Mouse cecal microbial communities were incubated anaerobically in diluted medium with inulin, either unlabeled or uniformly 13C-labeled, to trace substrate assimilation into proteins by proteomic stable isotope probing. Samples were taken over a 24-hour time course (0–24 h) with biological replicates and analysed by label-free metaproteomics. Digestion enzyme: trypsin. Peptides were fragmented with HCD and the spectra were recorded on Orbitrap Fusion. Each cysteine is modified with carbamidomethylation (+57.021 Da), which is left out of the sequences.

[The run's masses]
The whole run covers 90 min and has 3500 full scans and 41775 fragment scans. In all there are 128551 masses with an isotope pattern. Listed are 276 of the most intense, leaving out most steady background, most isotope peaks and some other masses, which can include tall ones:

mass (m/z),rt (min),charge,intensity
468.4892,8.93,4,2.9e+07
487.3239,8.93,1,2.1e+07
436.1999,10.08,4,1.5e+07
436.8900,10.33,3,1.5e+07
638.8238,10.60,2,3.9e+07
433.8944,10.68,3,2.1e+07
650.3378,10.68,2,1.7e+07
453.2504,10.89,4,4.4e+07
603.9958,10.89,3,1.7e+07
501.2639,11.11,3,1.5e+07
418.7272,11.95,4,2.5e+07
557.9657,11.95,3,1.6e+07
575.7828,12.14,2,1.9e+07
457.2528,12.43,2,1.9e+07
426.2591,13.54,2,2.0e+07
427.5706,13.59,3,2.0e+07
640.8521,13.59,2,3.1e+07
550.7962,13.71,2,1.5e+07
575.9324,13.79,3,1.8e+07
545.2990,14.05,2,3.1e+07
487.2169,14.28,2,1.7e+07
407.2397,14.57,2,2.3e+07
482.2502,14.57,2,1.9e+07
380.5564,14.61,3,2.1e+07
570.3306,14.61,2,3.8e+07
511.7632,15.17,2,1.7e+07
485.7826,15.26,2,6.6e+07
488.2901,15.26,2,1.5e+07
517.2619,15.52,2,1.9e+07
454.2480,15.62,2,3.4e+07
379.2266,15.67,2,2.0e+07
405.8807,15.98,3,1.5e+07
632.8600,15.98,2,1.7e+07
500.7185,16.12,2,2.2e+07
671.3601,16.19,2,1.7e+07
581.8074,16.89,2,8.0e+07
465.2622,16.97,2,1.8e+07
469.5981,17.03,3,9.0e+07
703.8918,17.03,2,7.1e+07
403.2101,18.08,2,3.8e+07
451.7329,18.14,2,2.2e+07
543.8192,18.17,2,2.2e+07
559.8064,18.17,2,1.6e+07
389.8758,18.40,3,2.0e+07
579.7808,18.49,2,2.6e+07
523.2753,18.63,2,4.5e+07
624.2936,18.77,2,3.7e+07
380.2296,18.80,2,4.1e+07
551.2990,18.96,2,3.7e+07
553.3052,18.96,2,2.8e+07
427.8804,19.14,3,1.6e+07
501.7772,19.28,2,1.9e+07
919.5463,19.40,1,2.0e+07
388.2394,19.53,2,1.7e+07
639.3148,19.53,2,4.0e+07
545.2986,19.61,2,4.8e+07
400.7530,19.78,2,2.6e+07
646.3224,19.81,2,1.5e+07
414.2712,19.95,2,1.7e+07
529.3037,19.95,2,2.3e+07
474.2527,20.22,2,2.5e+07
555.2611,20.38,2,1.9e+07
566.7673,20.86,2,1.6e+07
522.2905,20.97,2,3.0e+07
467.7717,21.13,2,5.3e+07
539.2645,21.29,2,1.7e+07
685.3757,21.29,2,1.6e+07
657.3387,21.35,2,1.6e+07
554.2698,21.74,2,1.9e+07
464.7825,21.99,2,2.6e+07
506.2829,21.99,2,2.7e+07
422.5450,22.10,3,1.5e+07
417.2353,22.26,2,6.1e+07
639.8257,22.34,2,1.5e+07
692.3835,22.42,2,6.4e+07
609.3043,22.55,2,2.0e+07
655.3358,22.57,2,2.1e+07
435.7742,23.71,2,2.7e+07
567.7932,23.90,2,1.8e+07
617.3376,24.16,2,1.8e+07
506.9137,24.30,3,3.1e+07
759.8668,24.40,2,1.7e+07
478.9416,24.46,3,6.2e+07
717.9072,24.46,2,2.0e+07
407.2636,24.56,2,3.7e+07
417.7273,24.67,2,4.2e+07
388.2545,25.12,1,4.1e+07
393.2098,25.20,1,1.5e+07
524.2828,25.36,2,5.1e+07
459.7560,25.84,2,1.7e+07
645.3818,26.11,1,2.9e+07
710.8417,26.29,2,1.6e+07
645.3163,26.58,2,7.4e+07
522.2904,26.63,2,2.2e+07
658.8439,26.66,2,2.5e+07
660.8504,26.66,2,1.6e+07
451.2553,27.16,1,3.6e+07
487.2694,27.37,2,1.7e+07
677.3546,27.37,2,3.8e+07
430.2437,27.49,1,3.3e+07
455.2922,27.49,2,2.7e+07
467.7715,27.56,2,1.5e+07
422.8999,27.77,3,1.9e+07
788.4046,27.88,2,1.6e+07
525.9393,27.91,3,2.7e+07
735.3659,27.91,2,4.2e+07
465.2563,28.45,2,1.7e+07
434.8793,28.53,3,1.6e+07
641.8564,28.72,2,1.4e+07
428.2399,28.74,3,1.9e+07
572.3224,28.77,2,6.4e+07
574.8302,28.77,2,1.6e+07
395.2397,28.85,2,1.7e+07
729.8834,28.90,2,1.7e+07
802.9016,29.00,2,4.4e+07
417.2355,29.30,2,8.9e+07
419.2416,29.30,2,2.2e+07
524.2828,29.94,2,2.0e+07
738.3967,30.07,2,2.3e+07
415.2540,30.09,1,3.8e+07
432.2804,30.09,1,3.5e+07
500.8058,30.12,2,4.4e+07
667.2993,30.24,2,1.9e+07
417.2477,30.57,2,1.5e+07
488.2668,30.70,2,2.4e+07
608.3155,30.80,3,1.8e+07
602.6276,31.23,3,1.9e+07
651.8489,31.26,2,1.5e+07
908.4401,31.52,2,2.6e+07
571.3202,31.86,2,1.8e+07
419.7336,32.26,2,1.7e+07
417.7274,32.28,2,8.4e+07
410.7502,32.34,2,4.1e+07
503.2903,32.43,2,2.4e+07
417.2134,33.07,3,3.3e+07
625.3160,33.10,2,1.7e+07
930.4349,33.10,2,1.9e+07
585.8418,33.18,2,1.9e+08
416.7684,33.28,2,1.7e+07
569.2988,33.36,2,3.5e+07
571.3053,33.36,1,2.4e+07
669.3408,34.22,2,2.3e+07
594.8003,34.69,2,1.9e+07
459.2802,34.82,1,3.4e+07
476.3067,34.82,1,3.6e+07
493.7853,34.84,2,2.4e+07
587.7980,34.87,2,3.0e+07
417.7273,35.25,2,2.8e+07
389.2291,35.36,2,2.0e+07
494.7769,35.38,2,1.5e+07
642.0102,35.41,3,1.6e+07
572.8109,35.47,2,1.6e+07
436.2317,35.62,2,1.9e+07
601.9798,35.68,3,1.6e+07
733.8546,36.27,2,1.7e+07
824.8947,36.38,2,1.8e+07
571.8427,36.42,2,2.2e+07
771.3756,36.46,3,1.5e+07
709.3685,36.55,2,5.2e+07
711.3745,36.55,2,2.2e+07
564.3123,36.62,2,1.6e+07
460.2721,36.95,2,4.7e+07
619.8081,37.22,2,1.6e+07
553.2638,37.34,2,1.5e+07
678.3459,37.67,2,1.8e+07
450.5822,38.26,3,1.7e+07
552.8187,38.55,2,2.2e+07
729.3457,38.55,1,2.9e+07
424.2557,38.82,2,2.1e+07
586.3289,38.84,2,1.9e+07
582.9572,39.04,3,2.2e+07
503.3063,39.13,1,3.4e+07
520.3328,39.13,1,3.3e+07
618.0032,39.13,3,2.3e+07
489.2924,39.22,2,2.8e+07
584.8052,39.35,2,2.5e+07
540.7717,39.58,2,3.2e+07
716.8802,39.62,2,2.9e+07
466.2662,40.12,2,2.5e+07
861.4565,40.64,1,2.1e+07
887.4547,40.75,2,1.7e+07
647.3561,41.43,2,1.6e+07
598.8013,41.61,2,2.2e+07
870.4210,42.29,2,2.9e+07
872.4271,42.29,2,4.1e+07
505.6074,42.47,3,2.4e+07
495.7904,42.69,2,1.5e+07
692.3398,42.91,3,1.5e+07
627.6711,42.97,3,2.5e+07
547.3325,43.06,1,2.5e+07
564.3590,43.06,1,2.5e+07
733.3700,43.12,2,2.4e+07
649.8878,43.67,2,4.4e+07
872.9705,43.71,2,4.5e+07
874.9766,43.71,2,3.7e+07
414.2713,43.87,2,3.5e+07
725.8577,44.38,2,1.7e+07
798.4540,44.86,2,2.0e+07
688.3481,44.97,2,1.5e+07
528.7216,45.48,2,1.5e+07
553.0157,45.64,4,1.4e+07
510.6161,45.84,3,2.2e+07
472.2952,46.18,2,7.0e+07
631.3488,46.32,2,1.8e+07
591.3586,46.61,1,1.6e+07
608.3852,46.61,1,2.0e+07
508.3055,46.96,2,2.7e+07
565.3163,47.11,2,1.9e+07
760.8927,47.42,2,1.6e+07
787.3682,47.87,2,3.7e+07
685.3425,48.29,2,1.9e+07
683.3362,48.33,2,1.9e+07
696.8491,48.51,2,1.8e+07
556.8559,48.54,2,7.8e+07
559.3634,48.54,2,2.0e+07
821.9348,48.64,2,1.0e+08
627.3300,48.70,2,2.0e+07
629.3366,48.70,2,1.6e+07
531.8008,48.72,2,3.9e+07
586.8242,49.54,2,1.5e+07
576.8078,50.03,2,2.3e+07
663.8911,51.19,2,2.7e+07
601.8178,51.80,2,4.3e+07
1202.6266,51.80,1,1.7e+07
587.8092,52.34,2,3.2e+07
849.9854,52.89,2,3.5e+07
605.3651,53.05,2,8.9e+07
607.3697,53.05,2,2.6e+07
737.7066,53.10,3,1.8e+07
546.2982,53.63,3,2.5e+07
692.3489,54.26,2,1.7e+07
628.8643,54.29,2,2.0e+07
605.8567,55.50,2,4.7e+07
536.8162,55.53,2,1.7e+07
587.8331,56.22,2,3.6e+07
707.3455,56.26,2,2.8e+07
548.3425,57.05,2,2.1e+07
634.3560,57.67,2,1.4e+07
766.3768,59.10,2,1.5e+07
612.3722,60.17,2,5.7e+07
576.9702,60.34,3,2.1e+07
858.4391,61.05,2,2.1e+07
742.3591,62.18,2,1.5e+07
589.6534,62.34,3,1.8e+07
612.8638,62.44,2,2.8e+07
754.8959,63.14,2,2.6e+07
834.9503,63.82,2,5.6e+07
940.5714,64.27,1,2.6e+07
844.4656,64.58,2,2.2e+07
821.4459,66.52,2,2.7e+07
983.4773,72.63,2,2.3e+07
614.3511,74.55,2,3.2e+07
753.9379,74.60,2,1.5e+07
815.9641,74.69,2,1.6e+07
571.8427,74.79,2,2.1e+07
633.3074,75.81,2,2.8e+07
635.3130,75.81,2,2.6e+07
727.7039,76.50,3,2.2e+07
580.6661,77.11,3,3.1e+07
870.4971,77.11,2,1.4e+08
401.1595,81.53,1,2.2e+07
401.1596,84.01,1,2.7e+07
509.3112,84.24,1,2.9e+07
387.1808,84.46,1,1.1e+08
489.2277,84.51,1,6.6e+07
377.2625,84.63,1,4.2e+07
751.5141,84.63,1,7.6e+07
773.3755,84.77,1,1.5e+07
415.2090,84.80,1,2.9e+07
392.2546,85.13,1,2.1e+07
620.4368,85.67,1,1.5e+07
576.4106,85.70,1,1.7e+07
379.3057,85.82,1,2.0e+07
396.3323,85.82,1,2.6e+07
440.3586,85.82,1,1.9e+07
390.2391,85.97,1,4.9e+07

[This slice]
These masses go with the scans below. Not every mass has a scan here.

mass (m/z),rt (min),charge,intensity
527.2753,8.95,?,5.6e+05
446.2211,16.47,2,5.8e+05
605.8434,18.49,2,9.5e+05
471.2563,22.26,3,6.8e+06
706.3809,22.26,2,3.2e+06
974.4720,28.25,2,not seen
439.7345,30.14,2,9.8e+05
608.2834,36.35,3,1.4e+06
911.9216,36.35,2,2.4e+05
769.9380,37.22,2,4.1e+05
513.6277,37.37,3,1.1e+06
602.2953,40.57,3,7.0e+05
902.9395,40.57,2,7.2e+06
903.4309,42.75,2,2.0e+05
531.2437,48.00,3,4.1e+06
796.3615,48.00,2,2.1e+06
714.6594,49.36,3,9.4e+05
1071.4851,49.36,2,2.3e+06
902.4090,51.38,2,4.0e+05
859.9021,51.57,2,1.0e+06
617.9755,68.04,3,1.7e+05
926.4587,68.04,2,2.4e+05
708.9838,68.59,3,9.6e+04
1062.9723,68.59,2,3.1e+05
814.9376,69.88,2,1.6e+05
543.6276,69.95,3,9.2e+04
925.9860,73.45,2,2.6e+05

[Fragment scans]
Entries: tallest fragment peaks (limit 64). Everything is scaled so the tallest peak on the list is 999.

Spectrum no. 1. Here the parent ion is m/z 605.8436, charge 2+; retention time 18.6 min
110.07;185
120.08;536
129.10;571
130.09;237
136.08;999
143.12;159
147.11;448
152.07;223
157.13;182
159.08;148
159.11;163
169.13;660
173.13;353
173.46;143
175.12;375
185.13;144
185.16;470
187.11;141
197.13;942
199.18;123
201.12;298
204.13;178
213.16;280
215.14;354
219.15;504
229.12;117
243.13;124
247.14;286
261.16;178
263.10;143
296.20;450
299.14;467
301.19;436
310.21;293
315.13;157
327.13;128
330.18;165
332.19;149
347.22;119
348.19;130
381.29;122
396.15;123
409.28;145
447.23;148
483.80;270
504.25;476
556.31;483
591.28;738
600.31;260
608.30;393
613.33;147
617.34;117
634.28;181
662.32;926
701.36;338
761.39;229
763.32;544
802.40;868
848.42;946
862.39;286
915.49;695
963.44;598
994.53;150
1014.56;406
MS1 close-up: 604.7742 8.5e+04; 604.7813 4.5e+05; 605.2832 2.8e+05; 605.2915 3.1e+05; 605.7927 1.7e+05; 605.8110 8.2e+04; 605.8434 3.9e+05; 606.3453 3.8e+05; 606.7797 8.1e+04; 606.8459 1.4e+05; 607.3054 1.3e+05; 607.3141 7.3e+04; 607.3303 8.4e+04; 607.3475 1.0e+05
Leading candidate: VPVITTGAGNPGK
Conf.: 99%
Interpreted peaks:
y1 +K	147.11
y2 +G	204.13
y3 +P	301.19
y7	600.31
y8 +T	701.36
y9 +T	802.40
y10 +I	915.49
y11 +V	1014.56
y12²⁺ +P	556.31
b2 +VP	197.13
b3 +V	296.20
b4 +I	409.28
y1-H2O	129.10
y1-NH3	130.09
y2-NH3	187.11
a2	169.13
a4	381.29
internal PVI	310.21

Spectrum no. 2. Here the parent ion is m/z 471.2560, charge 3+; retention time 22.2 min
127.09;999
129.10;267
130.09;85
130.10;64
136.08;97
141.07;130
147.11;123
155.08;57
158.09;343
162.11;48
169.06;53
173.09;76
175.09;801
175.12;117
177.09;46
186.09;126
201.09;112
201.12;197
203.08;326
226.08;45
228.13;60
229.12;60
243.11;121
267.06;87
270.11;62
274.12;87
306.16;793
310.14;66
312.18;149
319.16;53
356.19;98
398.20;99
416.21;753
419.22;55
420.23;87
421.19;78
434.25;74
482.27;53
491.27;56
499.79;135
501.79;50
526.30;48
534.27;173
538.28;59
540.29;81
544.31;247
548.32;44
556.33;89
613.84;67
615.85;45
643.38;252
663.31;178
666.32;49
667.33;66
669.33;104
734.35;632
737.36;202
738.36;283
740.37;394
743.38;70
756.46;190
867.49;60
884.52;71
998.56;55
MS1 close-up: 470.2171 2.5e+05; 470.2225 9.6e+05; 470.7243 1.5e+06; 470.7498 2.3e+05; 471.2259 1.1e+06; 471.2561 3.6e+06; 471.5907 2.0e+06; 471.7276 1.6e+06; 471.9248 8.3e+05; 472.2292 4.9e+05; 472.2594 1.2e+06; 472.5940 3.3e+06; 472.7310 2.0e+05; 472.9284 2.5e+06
Leading candidate: NADLNQLVKPGDK
Conf.: 99%
Interpreted peaks:
y1 +K	147.11
y3 +GD	319.16
y4 +P	416.21
y5 +K	544.31
y6 +V	643.38
y7 +L	756.46
y8 +Q	884.52
y9 +N	998.56
y9²⁺	499.79
y10²⁺ +L	556.33
y11²⁺ +D	613.84
b2 +NA	186.09
y1-H2O	129.10
y1-NH3	130.09
y4-H2O	398.20
y5-H2O	526.30
y8-NH3	867.49
y8-NH3²⁺	434.25
y9-NH3²⁺	491.27
b2-NH3	169.06
a2	158.09
internal PGD	270.11
internal LNQ	356.19

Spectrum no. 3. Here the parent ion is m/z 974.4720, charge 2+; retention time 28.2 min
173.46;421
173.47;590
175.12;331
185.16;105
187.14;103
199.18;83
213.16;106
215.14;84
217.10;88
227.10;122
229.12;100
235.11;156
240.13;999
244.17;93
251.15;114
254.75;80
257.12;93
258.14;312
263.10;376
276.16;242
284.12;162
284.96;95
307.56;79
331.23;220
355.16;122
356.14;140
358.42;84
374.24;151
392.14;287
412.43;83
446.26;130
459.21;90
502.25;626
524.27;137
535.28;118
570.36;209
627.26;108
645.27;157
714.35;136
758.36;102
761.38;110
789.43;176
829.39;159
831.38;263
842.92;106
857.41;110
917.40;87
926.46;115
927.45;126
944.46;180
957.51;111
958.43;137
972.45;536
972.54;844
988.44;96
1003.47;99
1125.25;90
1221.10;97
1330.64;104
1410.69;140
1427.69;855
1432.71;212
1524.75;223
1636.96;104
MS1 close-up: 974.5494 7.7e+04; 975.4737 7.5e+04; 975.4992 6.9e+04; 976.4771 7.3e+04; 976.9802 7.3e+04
Leading candidate: FDEKPGESIISNQPEEK as its M+1 isotope
Conf.: 99%
Interpreted peaks:
y2 +EK	276.16
y4 +PE	502.25
y7 +SNQ	831.38
y8 +I	944.46
y12	1330.64
y13 +P	1427.69
y13²⁺	714.35
y15²⁺ +EK	842.92
b2 +FD	263.10
b3 +E	392.14
b9	1003.47
y2-H2O	258.14
y8-H2O	926.46
y13-NH3	1410.69
a2	235.11
internal PGE	284.12
internal QPE	355.16
internal PEE	356.14
y8-H2O isotope	927.45

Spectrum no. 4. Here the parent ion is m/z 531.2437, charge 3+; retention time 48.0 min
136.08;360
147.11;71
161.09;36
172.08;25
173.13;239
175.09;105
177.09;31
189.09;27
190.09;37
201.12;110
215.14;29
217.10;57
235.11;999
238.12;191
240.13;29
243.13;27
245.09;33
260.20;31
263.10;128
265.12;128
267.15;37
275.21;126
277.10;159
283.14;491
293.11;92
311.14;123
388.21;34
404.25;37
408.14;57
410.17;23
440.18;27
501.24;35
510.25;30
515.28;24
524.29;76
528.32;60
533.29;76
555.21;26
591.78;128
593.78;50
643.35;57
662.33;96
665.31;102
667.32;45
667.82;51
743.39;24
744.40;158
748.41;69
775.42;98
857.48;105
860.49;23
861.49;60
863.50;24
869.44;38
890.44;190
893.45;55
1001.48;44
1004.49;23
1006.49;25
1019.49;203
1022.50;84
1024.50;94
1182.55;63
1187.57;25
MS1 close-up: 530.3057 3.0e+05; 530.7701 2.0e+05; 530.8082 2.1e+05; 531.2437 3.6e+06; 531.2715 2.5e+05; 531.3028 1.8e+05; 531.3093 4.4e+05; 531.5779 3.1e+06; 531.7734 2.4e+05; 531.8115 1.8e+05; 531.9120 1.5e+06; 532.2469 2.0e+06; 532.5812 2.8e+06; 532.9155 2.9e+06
Leading candidate: DFFYEDLEEEKK
Conf.: 99%
Interpreted peaks:
y1 +K	147.11
y2 +K	275.21
y3 +E	404.25
y4 +E	533.29
y4²⁺	267.15
y5 +E	662.33
y6 +L	775.42
y6²⁺	388.21
y7 +D	890.44
y8 +E	1019.49
y8²⁺	510.25
y9 +Y	1182.55
y9²⁺	591.78
y10²⁺ +F	665.31
b2 +DF	263.10
b3 +F	410.17
y4-H2O	515.28
y8-H2O	1001.48
y8-H2O²⁺	501.24
b2-H2O	245.09
a2	235.11
internal LE-CO	215.14
internal LE	243.13
internal YE-CO	265.12
internal FY-CO	283.14
internal YE	293.11
internal FY	311.14
internal YED	408.14
internal FYE	440.18
internal FYED	555.21
Imm-Y	136.08

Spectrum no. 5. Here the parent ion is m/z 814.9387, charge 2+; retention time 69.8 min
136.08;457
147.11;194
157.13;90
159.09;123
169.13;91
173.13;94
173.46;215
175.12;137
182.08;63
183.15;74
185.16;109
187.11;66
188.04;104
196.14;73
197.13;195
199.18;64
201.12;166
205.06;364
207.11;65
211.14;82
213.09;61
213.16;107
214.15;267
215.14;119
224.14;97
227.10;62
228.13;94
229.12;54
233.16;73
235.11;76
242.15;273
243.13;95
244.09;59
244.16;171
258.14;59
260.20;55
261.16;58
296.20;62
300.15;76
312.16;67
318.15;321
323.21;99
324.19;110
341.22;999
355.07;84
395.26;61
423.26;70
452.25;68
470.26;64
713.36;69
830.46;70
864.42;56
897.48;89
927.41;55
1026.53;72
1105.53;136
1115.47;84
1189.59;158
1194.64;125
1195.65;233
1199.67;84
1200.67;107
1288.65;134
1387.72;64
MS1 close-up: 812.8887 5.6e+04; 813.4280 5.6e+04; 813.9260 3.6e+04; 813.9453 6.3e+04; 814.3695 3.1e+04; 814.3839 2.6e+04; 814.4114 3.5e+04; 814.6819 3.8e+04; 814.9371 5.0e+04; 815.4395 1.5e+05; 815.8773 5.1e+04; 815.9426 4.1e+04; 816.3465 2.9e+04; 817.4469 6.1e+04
Leading candidate: QLVVYEALGWEPPK
Conf.: 99%
Interpreted peaks:
y1 +K	147.11
y2 +P	244.16
y4 +EP	470.26
y6 +GW	713.36
y8 +AL	897.48
y9 +E	1026.53
y10 +Y	1189.59
y12 +VV	1387.72
b2 +QL	242.15
b3 +V	341.22
b11	1288.65
y4-H2O	452.25
b2-H2O	224.14
b3-H2O	323.21
b3-NH3	324.19
b4-NH3	423.26
a2	214.15
internal LV-CO	185.16
internal LV	213.16
internal EP	227.10
Imm-Y	136.08
Imm-W	159.09

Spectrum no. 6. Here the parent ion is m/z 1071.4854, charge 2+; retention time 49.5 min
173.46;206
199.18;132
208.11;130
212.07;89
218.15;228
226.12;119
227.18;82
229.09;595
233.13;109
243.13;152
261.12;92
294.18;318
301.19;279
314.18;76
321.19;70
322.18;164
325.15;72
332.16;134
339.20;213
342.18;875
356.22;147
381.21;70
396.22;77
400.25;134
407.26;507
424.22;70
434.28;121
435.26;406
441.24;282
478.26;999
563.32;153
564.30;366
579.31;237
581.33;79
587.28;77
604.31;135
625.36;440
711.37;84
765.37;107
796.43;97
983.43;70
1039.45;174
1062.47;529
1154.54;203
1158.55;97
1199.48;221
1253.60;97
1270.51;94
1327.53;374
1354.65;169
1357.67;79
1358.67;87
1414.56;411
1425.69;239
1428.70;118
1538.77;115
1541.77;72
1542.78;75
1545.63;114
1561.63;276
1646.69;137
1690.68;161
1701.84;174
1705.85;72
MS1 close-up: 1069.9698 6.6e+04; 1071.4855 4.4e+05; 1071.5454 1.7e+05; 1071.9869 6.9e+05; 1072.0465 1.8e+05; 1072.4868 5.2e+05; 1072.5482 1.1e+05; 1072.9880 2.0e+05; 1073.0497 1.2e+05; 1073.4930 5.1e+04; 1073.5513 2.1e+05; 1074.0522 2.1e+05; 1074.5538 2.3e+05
Leading candidate: QPLLEFSGACGGCGETPYAK
Conf.: 99%
Interpreted peaks:
y2 +AK	218.15
y3 +Y	381.21
y4 +P	478.26
y5 +T	579.31
y7 +GE	765.37
y10 +GGC	1039.45
y11 +C	1199.48
y12 +A	1270.51
y13 +G	1327.53
y14 +S	1414.56
y15 +F	1561.63
y16 +E	1690.68
b2 +QP	226.12
b3 +L	339.20
b5 +LE	581.33
b2-H2O	208.11
b3-H2O	321.19
b3-NH3	322.18
b4-H2O	434.28
b4-NH3	435.26
b5-H2O	563.32
b5-NH3	564.30
b6-NH3	711.37
b15-H2O	1545.63
b16-H2O	1646.69
p-H2O²⁺	1062.47
internal LL-CO	199.18
internal LL	227.18
internal PY-CO	233.13
internal LE	243.13
internal PY	261.12
internal PYA	332.16
internal LLE	356.22

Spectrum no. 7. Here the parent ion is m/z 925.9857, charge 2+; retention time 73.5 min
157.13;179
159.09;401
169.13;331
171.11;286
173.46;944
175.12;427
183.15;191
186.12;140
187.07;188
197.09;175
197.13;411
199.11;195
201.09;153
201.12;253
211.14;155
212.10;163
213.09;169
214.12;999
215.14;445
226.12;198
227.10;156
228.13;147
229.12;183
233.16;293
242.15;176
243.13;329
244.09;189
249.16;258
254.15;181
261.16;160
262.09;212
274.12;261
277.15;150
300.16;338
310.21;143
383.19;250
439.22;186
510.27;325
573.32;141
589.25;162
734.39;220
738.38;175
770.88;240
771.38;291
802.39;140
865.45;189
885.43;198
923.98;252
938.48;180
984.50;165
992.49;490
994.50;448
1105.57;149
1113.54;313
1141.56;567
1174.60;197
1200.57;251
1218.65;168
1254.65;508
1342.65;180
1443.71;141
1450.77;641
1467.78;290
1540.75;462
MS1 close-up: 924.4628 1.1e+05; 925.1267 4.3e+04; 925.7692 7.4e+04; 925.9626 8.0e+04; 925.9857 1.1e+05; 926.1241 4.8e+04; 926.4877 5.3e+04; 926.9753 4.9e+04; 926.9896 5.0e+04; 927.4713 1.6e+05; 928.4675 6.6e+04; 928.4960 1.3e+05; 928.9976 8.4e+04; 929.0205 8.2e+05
Leading candidate: EGITPVLFENSTFLQR
Conf.: 99%
Interpreted peaks:
y1 +R	175.12
y7	865.45
y8 +E	994.50
y9 +F	1141.56
y10 +L	1254.65
y12 +PV	1450.77
b2 +EG	187.07
b3 +I	300.16
b4-H2O	383.19
internal PVL	310.21

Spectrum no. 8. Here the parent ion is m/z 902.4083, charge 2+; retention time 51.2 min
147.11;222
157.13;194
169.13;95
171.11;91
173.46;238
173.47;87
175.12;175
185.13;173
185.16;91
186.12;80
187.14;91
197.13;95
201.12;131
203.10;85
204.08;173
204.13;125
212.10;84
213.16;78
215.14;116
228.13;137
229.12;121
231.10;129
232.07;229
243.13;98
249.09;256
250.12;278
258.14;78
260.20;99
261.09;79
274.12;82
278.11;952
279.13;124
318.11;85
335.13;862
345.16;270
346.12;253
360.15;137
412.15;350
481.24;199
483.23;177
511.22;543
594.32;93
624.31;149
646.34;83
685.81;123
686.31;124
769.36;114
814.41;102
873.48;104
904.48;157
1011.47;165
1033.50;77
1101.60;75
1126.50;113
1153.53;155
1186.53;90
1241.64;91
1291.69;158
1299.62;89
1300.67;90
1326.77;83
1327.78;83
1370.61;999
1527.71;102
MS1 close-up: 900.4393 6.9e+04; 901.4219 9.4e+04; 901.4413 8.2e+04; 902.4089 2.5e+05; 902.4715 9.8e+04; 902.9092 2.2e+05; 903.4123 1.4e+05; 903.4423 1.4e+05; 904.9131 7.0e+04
Leading candidate: CALCLENEGYLGGYGK
Conf.: 90%
Interpreted peaks:
y1 +K	147.11
y2 +G	204.13
y5 +GGY	481.24
y6 +L	594.32
y8 +GY	814.41
y11 +ENE	1186.53
y12 +L	1299.62
b2 +CA	232.07
b3 +L	345.16
y2-H2O	186.12
a2	204.08

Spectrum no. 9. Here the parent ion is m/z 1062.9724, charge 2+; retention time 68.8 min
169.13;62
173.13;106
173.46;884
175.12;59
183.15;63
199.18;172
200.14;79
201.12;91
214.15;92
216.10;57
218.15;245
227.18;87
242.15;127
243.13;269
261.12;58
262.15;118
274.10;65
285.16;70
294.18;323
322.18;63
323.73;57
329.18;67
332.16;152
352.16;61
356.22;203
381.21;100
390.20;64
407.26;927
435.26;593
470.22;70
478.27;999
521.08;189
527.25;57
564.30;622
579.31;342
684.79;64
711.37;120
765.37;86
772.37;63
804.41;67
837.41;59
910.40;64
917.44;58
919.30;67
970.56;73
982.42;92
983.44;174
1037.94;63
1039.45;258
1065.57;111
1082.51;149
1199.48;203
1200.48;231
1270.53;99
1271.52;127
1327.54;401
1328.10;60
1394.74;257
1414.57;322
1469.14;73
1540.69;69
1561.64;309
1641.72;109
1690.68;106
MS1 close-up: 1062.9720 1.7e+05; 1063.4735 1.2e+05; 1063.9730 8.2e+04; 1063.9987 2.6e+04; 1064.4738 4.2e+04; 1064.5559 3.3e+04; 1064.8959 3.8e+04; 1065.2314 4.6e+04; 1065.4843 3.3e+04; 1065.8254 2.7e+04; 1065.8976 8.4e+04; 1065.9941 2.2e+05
Compared with scan 6, the neutral mass is about 17.03 Da lighter. Recurring here: scan 6's y7, y10, y11, y12, y13, y14, y15 and y16. Shifted by that mass: scan 6's b3 to 322.18, b5 to 564.30.
Leading candidate: (pyro)-QPLLEFSGACGGCGETPYAK
Conf.: 99%
Interpreted peaks:
y2 +AK	218.15
y3 +Y	381.21
y4 +P	478.27
y5 +T	579.31
y7 +GE	765.37
y9 +GC	982.42
y10 +G	1039.45
y11 +C	1199.48
y12 +A	1270.53
y13 +G	1327.54
y14 +S	1414.57
y15 +F	1561.64
y16 +E	1690.68
b3 +(pyro)-QPL	322.18
b4 +L	435.26
b5 +E	564.30
b6 +F	711.37
y2-H2O	200.14
y2-NH3	201.12
b8-H2O	837.41
a3	294.18
a4	407.26
internal LL-CO	199.18
internal SGA	216.10
internal LL	227.18
internal LE	243.13
internal PY	261.12
internal PYA	332.16
internal LLE	356.22
internal LEF	390.20
y11 isotope	1200.48

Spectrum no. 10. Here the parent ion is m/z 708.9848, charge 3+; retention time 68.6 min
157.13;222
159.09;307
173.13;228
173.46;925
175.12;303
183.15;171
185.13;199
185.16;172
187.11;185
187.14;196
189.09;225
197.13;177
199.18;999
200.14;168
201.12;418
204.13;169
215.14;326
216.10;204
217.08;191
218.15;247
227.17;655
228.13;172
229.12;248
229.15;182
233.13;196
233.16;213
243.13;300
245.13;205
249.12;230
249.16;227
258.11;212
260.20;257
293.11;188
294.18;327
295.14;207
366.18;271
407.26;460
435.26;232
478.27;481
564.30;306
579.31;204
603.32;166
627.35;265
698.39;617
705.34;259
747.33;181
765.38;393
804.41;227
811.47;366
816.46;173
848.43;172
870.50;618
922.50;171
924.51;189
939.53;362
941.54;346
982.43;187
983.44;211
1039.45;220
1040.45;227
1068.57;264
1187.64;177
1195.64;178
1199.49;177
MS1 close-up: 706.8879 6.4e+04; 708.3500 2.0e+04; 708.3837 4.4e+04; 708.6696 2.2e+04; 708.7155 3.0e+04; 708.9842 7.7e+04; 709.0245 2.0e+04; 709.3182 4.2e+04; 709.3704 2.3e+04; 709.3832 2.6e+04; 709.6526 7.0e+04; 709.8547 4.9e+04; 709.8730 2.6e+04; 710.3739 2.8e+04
The same neutral mass as scan 9, at another charge and at about the same time. The peaks in common include scan 9's b5, y2, y4, y5, y7, y9, y10 and y11.
Leading candidate: (pyro)-QPLLEFSGACGGCGETPYAK
Conf.: 90%
Interpreted peaks:
y2 +AK	218.15
y4 +PY	478.27
y5 +T	579.31
y7 +GE	765.38
y9 +GC	982.43
y10 +G	1039.45
y11 +C	1199.49
b4	435.26
b5 +E	564.30
y2-H2O	200.14
y2-NH3	201.12
a3	294.18
a4	407.26
y9 isotope	983.44
y10 isotope	1040.45

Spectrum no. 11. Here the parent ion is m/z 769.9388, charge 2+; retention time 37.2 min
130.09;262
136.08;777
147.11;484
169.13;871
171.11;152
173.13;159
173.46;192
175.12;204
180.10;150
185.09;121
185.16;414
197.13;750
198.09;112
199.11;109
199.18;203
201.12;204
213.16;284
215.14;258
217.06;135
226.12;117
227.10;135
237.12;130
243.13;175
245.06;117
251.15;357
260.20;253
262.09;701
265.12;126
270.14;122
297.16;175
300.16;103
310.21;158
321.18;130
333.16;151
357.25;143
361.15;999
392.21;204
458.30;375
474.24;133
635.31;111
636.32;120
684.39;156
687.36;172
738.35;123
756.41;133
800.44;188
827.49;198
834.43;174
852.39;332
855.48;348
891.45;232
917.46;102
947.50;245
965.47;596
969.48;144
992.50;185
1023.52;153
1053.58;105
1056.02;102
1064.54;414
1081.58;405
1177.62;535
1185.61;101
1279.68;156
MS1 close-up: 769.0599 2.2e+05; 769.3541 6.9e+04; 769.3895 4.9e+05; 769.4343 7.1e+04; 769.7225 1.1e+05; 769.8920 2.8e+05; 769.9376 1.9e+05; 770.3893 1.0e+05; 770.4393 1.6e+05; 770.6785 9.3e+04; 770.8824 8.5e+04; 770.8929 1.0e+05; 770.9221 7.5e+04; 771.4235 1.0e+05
Leading candidate: RFQPVQVPEPTIK
Conf.: 90%
Interpreted peaks:
y1 +K	147.11
y2 +I	260.20
y4 +PT	458.30
y6 +PE	684.39
b6	756.41
b7 +V	855.48
b9 +PE	1081.58
b11 +PT	1279.68
y1-NH3	130.09
a7	827.49
a9	1053.58
Another precursor seems to contribute: M(ox)NVLVLNCGSSSIK (2+), giving b2 262.09, b3 361.15, b4 474.24, y7 738.35, y8 852.39, y9 965.47, y10 1064.54, y11 1177.62

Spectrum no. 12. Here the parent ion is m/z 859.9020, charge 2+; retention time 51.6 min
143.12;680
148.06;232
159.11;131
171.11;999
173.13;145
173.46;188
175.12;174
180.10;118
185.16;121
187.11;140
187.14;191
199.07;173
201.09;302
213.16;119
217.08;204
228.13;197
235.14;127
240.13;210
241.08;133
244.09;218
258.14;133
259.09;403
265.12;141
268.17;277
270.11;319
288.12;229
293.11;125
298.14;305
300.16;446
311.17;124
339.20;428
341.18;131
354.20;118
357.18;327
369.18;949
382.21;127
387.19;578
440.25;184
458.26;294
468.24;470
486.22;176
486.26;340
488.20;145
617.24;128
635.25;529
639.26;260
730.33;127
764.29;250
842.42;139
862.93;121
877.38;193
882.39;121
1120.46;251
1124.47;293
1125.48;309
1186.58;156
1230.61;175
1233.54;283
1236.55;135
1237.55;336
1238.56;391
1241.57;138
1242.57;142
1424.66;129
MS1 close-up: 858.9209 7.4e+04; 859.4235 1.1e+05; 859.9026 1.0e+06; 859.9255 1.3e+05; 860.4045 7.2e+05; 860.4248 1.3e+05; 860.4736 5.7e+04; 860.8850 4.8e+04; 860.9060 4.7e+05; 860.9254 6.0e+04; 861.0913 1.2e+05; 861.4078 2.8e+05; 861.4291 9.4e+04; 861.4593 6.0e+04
Leading candidate: VAESVINELEKDDEE
Conf.: 99%
Interpreted peaks:
y1 +E	148.06
y5	635.25
y6 +E	764.29
y7 +L	877.38
y9 +NE	1120.46
y10 +I	1233.54
b2 +VA	171.11
b3 +E	300.16
b4 +S	387.19
b5 +V	486.26
b8 +INE	842.42
y2-H2O	259.09
y5-H2O	617.24
b4-H2O	369.18
b5-H2O	468.24
a2	143.12
a5	458.26
internal SV-CO	159.11
internal VI-CO	185.16
internal SV	187.11
internal ES-H2O	199.07
internal AE	201.09
internal VI	213.16
internal ES	217.08
internal IN	228.13
internal EK-H2O	240.13
internal NE	244.09
internal EK	258.14
internal AES-H2O	270.11
internal AES	288.12
internal INE	357.18
internal NELE	486.22
internal EKDD	488.20

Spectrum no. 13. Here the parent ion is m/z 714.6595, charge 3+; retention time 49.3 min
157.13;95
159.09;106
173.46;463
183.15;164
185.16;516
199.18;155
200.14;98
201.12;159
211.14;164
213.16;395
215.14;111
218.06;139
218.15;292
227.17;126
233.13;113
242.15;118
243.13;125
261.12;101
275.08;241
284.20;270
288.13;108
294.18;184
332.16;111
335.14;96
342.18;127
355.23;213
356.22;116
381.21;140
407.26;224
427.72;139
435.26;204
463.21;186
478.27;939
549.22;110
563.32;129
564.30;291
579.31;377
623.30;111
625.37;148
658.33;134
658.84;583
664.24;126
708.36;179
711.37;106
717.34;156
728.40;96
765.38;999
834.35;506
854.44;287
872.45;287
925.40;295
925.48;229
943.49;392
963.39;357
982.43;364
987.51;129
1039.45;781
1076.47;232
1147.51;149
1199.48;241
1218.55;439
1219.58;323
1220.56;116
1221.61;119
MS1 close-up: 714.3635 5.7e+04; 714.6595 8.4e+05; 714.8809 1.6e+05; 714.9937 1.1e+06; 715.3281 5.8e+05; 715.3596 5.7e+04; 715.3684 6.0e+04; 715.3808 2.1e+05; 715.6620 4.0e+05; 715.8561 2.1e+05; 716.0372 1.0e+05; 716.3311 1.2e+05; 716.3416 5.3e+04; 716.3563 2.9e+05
Same neutral mass as scan 6, in a different charge state and at about the same time. Shared peaks include that scan's y2, y3, y4, y5, y7, y10 and y11.
Leading candidate: QPLLEFSGACGGCGETPYAK
Conf.: 99%
Interpreted peaks:
y2 +AK	218.15
y3 +Y	381.21
y4 +P	478.27
y5 +T	579.31
y6 +E	708.36
y7 +G	765.38
y8 +C	925.40
y8²⁺	463.21
y9 +G	982.43
y10 +G	1039.45
y11 +C	1199.48
b6	728.40
b8 +SG	872.45
b9 +A	943.49
y2-H2O	200.14
y2-NH3	201.12
b4-NH3	435.26
b5-H2O	563.32
b5-NH3	564.30
b6-NH3	711.37
b8-H2O	854.44
b9-H2O	925.48
internal PL-CO	183.15
internal LL-CO	199.18
internal PL	211.14
internal LE-CO	215.14
internal CG	218.06
internal LL	227.17
internal PY-CO	233.13
internal LE	243.13
internal PY	261.12
internal CGG	275.08
internal PYA	332.16
internal LLE	356.22

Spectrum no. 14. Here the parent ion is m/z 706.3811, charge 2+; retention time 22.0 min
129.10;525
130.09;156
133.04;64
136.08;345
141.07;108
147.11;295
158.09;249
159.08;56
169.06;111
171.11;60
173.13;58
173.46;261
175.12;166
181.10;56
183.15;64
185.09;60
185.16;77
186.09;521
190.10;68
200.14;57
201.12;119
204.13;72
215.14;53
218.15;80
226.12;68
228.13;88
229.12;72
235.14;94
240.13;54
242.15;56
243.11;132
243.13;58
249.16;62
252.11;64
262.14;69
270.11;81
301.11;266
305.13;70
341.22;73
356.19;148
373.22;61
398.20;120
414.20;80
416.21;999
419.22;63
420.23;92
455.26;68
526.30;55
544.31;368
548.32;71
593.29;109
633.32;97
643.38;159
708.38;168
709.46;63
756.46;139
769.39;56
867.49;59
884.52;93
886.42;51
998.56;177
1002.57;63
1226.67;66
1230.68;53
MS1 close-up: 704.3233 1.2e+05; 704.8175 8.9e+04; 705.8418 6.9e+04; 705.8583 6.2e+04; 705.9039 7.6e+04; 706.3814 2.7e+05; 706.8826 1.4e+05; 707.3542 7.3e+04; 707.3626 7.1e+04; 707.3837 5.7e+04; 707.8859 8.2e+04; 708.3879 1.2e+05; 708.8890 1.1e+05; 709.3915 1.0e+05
The same neutral mass as scan 2, at another charge and at about the same time. Shared peaks include that scan's b2, y1, y4, y5, y6, y7, y8 and y9.
Leading candidate: NADLNQLVKPGDK
Conf.: 99%
Interpreted peaks:
y1 +K	147.11
y2 +D	262.14
y4 +PG	416.21
y5 +K	544.31
y6 +V	643.38
y7 +L	756.46
y8 +Q	884.52
y9 +N	998.56
y11 +DL	1226.67
b2 +NA	186.09
b3 +D	301.11
b4 +L	414.20
b7 +NQL	769.39
b12²⁺	633.32
y1-H2O	129.10
y1-NH3	130.09
y4-H2O	398.20
y5-H2O	526.30
y8-NH3	867.49
b2-NH3	169.06
a2	158.09
internal LN-CO	200.14
internal DL-CO	201.12
internal LN	228.13
internal DL	229.12
internal QL	242.15
internal NQ	243.11
internal PGD	270.11
internal QLV	341.22
internal LNQ	356.19
internal NQLV	455.26

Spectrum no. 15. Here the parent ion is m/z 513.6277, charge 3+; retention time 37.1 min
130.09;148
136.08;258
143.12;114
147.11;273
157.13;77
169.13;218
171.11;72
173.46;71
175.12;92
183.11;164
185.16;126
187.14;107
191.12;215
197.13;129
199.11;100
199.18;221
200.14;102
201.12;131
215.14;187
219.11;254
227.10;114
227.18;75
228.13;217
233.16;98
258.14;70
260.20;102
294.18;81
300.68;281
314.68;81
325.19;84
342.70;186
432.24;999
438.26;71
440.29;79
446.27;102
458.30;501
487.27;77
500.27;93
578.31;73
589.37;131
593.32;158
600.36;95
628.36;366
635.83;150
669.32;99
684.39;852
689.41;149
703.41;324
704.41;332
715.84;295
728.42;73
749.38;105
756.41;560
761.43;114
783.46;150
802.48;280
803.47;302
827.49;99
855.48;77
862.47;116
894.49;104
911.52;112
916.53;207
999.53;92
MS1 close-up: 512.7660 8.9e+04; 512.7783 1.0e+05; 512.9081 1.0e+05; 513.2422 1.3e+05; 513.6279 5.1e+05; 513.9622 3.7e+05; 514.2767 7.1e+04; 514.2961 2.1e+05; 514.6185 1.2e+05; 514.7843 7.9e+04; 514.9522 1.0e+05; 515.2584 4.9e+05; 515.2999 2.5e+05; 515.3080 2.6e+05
Same neutral mass as scan 11, in a different charge state and at about the same time. Recurring here: scan 11's b6, b7, y1, y2, y4 and y6.
Leading candidate: RFQPVQVPEPTIK
Conf.: 99%
Interpreted peaks:
y1 +K	147.11
y2 +I	260.20
y4 +PT	458.30
y6 +PE	684.39
y6²⁺	342.70
y7 +V	783.46
y8 +Q	911.52
b3 +RFQ	432.24
b5 +PV	628.36
b5²⁺	314.68
b6 +Q	756.41
b7 +V	855.48
y1-NH3	130.09
y4-H2O	440.29
y8-NH3	894.49
a5	600.36
a6	728.42
a7	827.49
internal QPV	325.19

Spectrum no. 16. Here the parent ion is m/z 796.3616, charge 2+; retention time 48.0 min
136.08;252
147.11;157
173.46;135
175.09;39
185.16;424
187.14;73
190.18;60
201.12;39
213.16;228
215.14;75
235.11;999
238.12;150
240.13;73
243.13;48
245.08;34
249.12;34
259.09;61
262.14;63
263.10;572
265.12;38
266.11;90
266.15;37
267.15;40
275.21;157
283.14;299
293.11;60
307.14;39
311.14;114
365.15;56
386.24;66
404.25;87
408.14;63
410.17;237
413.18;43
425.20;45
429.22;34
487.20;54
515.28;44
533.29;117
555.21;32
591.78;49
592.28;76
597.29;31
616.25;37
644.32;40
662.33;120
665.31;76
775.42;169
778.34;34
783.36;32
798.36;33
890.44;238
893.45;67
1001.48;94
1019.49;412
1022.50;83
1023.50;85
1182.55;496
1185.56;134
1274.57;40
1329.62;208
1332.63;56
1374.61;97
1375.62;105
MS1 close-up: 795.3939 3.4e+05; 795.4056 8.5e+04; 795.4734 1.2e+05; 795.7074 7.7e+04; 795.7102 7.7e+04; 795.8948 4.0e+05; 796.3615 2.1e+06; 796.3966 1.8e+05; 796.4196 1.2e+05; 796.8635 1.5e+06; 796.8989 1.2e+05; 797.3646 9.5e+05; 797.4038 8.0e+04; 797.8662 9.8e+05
The same neutral mass as scan 4, at another charge and at about the same time. The peaks in common include that scan's y4, y5, y6, y7, y8, y9, y9²⁺ and y10²⁺.
Leading candidate: DFFYEDLEEEKK
Conf.: 99%
Interpreted peaks:
y1 +K	147.11
y2 +K	275.21
y3 +E	404.25
y4 +E	533.29
y5 +E	662.33
y6 +L	775.42
y7 +D	890.44
y8 +E	1019.49
y9 +Y	1182.55
y9²⁺	591.78
y10 +F	1329.62
y10²⁺	665.31
b2 +DF	263.10
b3 +F	410.17
y3-H2O	386.24
y4-H2O	515.28
y5-H2O	644.32
y8-H2O	1001.48
a2	235.11
internal LE-CO	215.14
internal LE	243.13
internal ED	245.08
internal EE	259.09
internal YE-CO	265.12
internal FY-CO	283.14
internal YE	293.11
internal FY	311.14
internal YED	408.14
internal EDLE	487.20
internal FYED	555.21
Imm-Y	136.08

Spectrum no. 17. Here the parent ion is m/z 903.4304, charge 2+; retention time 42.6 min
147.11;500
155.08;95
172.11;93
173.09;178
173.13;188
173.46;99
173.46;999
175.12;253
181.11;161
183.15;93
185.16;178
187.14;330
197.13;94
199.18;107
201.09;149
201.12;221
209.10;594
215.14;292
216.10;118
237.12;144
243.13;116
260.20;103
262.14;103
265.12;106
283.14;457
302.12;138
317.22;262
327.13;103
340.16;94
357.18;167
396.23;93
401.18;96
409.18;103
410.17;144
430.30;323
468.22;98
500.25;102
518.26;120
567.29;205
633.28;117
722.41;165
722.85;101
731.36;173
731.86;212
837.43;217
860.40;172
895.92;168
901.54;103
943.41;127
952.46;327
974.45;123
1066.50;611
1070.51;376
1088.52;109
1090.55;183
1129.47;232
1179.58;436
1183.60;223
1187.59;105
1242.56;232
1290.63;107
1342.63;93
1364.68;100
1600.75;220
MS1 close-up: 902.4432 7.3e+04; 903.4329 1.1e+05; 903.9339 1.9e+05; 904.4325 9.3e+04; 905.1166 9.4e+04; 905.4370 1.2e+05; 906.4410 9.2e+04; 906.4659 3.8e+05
Leading candidate: AESGPGQINN(deam)DYELGIK
Conf.: 98%
Interpreted peaks:
y1 +K	147.11
y2 +I	260.20
y3 +G	317.22
y4 +L	430.30
y6 +YE	722.41
y7 +D	837.43
y8 +N(deam)	952.46
y9 +N	1066.50
y10 +I	1179.58
y12 +GQ	1364.68
y13²⁺ +P	731.36
b2 +AE	201.09
y8-NH3²⁺	468.22
y11-NH3	1290.63
y13-NH3²⁺	722.85
b4-H2O	327.13
a2	173.09
internal PGQ	283.14
internal GPGQ	340.16
internal PGQI	396.23
y13²⁺ isotope	731.86

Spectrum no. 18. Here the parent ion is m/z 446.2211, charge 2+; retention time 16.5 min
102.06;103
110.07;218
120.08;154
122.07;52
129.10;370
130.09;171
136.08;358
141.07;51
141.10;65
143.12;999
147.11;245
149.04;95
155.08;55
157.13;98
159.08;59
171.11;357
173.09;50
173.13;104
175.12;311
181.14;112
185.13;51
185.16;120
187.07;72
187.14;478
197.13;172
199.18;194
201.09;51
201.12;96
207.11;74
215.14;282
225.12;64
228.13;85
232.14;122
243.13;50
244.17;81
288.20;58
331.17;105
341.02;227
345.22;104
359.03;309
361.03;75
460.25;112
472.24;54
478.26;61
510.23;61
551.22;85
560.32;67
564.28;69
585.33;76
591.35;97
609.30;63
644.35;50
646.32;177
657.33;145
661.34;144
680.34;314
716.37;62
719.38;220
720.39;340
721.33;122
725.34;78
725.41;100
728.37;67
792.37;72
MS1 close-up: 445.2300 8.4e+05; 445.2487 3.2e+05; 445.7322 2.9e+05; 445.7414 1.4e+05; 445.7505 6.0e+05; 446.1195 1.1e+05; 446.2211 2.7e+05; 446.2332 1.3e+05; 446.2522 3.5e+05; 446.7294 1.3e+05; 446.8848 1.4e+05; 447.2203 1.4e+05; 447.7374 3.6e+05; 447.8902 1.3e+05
Leading candidate: VAGIDM(ox)NR
Conf.: 98%
Interpreted peaks:
y1 +R	175.12
y4 +DM(ox)N	551.22
y6 +GI	721.33
y7 +A	792.37
b2 +VA	171.11
b3 +G	228.13
y6-CH4SO	657.33
y7-CH4SO	728.37
a2	143.12

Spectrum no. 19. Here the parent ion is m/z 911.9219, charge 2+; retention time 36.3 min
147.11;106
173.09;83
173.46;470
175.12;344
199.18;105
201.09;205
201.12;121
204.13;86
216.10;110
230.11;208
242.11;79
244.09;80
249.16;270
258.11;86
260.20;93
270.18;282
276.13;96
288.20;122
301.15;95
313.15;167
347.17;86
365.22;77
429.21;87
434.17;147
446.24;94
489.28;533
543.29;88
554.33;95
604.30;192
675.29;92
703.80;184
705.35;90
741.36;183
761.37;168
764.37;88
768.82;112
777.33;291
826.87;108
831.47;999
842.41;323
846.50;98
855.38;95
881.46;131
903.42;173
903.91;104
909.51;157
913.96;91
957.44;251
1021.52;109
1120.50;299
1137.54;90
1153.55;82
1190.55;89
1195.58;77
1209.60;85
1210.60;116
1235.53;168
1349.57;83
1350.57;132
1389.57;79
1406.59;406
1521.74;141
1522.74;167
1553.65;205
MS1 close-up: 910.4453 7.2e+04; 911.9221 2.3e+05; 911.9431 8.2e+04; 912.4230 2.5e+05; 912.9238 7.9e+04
Leading candidate: LGVFGNDYDTHDGTGVR
Conf.: 99%
Interpreted peaks:
y1 +R	175.12
y5	489.28
y6 +D	604.30
y7 +H	741.36
y8 +T	842.41
y9 +D	957.44
y10 +Y	1120.50
y11 +D	1235.53
y12 +N	1349.57
y12²⁺	675.29
y13 +G	1406.59
y13²⁺	703.80
y14 +F	1553.65
y14²⁺	777.33
y15²⁺ +V	826.87
y16²⁺ +G	855.38
b3 +LGV	270.18
y13-NH3	1389.57
y14-NH3²⁺	768.82
internal GTG	216.10
internal FGND	434.17
y12 isotope	1350.57

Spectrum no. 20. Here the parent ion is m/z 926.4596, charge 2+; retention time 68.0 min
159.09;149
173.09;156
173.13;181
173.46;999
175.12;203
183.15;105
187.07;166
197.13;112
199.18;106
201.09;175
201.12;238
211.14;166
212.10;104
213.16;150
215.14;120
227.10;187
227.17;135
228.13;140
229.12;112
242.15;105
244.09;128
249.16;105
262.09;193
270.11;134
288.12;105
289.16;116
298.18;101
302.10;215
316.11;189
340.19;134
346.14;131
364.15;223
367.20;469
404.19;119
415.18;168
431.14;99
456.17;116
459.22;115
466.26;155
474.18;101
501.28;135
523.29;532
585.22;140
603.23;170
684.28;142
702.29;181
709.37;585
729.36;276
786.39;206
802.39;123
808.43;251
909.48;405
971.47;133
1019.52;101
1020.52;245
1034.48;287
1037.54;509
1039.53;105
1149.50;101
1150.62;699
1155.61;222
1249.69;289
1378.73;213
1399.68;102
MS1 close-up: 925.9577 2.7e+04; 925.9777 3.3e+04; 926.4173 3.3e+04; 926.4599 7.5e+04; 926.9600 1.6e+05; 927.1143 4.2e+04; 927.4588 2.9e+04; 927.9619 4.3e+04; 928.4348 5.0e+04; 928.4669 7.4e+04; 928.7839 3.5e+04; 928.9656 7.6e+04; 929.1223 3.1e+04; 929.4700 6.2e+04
Leading candidate: ATDGEEVIQTVWGVGYK
Conf.: 99%
Interpreted peaks:
y3 +GYK	367.20
y4 +V	466.26
y5 +G	523.29
y6 +W	709.37
y7 +V	808.43
y8 +T	909.48
y9 +Q	1037.54
y10 +I	1150.62
y11 +V	1249.69
y12 +E	1378.73
b2 +AT	173.09
b3 +D	288.12
b5 +GE	474.18
b6 +E	603.23
b7 +V	702.29
y9-H2O	1019.52
y9-NH3	1020.52
b3-H2O	270.11
b5-H2O	456.17
b6-H2O	585.22
b7-H2O	684.28
internal TV-CO	173.13
internal GE	187.07
internal TV	201.12
internal VI	213.16
internal EV	229.12
internal IQ	242.15
internal DGE	302.10
internal GEE	316.11
internal GEEV	415.18
internal DGEE	431.14
Imm-W	159.09

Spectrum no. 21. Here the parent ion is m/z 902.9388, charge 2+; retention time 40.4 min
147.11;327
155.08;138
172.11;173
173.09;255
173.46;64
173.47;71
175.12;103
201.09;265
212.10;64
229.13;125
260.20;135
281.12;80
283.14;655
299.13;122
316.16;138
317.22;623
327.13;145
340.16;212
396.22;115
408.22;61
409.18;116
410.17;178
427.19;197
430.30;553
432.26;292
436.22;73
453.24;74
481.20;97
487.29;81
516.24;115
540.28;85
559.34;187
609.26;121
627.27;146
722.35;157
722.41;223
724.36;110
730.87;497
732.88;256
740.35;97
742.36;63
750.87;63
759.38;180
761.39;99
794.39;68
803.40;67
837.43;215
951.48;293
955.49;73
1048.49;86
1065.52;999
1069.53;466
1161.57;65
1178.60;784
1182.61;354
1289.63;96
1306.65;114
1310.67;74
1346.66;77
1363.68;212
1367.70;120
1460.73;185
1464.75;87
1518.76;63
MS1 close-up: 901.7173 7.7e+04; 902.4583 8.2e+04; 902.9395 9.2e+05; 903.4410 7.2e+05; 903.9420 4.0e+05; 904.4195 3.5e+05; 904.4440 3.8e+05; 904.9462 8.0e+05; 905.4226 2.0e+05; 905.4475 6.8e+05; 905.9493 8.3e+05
Compared with scan 17, this peptide measures about 0.98 Da lighter. Recurring here: scan 17's b2, y1, y2, y3, y4, y6 and y7. Shifted by that mass, divided by the ion's charge: scan 17's y8 to 951.48, y9 to 1065.52, y10 to 1178.60, y12 to 1363.68, y13²⁺ to 730.87.
Leading candidate: AESGPGQINNDYELGIK
Conf.: 99%
Interpreted peaks:
y1 +K	147.11
y2 +I	260.20
y3 +G	317.22
y4 +L	430.30
y5 +E	559.34
y6 +Y	722.41
y7 +D	837.43
y8 +N	951.48
y9 +N	1065.52
y10 +I	1178.60
y11 +Q	1306.65
y12 +G	1363.68
y13 +P	1460.73
y13²⁺	730.87
y14²⁺ +G	759.38
b2 +AE	201.09
b7	627.27
b8 +I	740.35
y9-NH3	1048.49
y10-NH3	1161.57
y11-NH3	1289.63
y12-NH3	1346.66
y14-NH3²⁺	750.87
b4-H2O	327.13
b6-H2O	481.20
b7-H2O	609.26
b8-H2O	722.35
a2	173.09
internal GP	155.08
internal GPG	212.10
internal PGQ	283.14
internal SGPG	299.13
internal GPGQ	340.16
internal PGQI	396.22

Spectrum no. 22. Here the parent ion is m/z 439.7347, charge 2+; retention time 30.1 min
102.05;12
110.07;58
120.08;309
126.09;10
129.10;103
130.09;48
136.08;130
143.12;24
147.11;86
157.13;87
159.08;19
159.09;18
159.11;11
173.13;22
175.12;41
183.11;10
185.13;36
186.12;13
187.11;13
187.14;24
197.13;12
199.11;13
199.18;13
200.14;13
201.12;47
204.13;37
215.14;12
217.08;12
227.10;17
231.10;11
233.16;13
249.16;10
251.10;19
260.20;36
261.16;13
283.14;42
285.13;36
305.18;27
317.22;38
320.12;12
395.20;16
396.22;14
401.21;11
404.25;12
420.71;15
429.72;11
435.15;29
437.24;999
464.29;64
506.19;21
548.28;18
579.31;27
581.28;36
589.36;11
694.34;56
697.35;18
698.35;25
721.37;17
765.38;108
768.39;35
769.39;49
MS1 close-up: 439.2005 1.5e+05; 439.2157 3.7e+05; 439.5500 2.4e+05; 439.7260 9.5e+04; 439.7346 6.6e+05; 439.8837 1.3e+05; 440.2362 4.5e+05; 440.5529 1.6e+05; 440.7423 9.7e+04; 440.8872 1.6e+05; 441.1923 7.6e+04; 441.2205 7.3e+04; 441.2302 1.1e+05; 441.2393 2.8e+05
Leading candidate: IADDFGIK
Conf.: 99%
Interpreted peaks:
y1 +K	147.11
y2 +I	260.20
y3 +G	317.22
y4 +F	464.29
y5 +D	579.31
y6 +D	694.34
y7 +A	765.38
b2 +IA	185.13
y1-H2O	129.10
y1-NH3	130.09
a2	157.13
internal DFG	320.12
internal DDFG	435.15
Imm-F	120.08

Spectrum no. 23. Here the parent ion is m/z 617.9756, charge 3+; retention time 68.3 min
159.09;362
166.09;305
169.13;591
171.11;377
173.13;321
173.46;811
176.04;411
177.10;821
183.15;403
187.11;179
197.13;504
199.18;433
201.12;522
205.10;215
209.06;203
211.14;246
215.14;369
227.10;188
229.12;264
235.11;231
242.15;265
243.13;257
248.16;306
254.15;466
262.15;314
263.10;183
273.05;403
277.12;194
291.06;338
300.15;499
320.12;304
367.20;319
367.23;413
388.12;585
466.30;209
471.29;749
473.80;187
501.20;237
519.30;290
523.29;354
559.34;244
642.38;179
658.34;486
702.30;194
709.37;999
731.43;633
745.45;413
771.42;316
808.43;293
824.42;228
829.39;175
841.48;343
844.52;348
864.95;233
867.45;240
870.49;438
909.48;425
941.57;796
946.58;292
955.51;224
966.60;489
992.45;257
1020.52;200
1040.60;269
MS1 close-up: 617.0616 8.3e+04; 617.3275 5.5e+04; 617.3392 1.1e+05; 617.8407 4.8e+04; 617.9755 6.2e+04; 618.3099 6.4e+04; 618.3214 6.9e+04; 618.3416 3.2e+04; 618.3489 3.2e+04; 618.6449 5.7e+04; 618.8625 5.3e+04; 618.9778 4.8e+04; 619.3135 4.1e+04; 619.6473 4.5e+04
The same neutral mass as scan 20, at another charge and at about the same time. Recurring here: that scan's b7, y3, y5, y6, y7 and y8.
Leading candidate: ATDGEEVIQTVWGVGYK
Conf.: 90%
Interpreted peaks:
y3 +GYK	367.20
y5 +GV	523.29
y5²⁺	262.15
y6 +W	709.37
y7 +V	808.43
y8 +T	909.48
b7	702.30
y9-NH3	1020.52
Imm-W	159.09

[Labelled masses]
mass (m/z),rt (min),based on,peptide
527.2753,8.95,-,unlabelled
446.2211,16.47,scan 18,VAGIDM(ox)NR
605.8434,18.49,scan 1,VPVITTGAGNPGK
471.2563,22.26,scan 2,NADLNQLVKPGDK
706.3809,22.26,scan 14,NADLNQLVKPGDK
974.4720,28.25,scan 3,FDEKPGESIISNQPEEK as its M+1 isotope
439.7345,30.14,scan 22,IADDFGIK
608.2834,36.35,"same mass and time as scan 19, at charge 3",LGVFGNDYDTHDGTGVR
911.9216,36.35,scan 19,LGVFGNDYDTHDGTGVR
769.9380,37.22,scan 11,RFQPVQVPEPTIK
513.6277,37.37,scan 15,RFQPVQVPEPTIK
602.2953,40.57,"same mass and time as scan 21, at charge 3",AESGPGQINNDYELGIK
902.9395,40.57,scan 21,AESGPGQINNDYELGIK
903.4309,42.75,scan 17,AESGPGQINN(deam)DYELGIK
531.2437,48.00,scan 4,DFFYEDLEEEKK
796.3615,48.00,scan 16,DFFYEDLEEEKK
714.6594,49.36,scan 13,QPLLEFSGACGGCGETPYAK
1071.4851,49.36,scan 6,QPLLEFSGACGGCGETPYAK
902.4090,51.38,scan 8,CALCLENEGYLGGYGK
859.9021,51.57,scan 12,VAESVINELEKDDEE
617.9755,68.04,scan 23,ATDGEEVIQTVWGVGYK
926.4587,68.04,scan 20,ATDGEEVIQTVWGVGYK
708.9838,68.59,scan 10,(pyro)-QPLLEFSGACGGCGETPYAK
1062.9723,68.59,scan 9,(pyro)-QPLLEFSGACGGCGETPYAK
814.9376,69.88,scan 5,QLVVYEALGWEPPK
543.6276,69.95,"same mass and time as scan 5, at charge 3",QLVVYEALGWEPPK
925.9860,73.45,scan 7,EGITPVLFENSTFLQR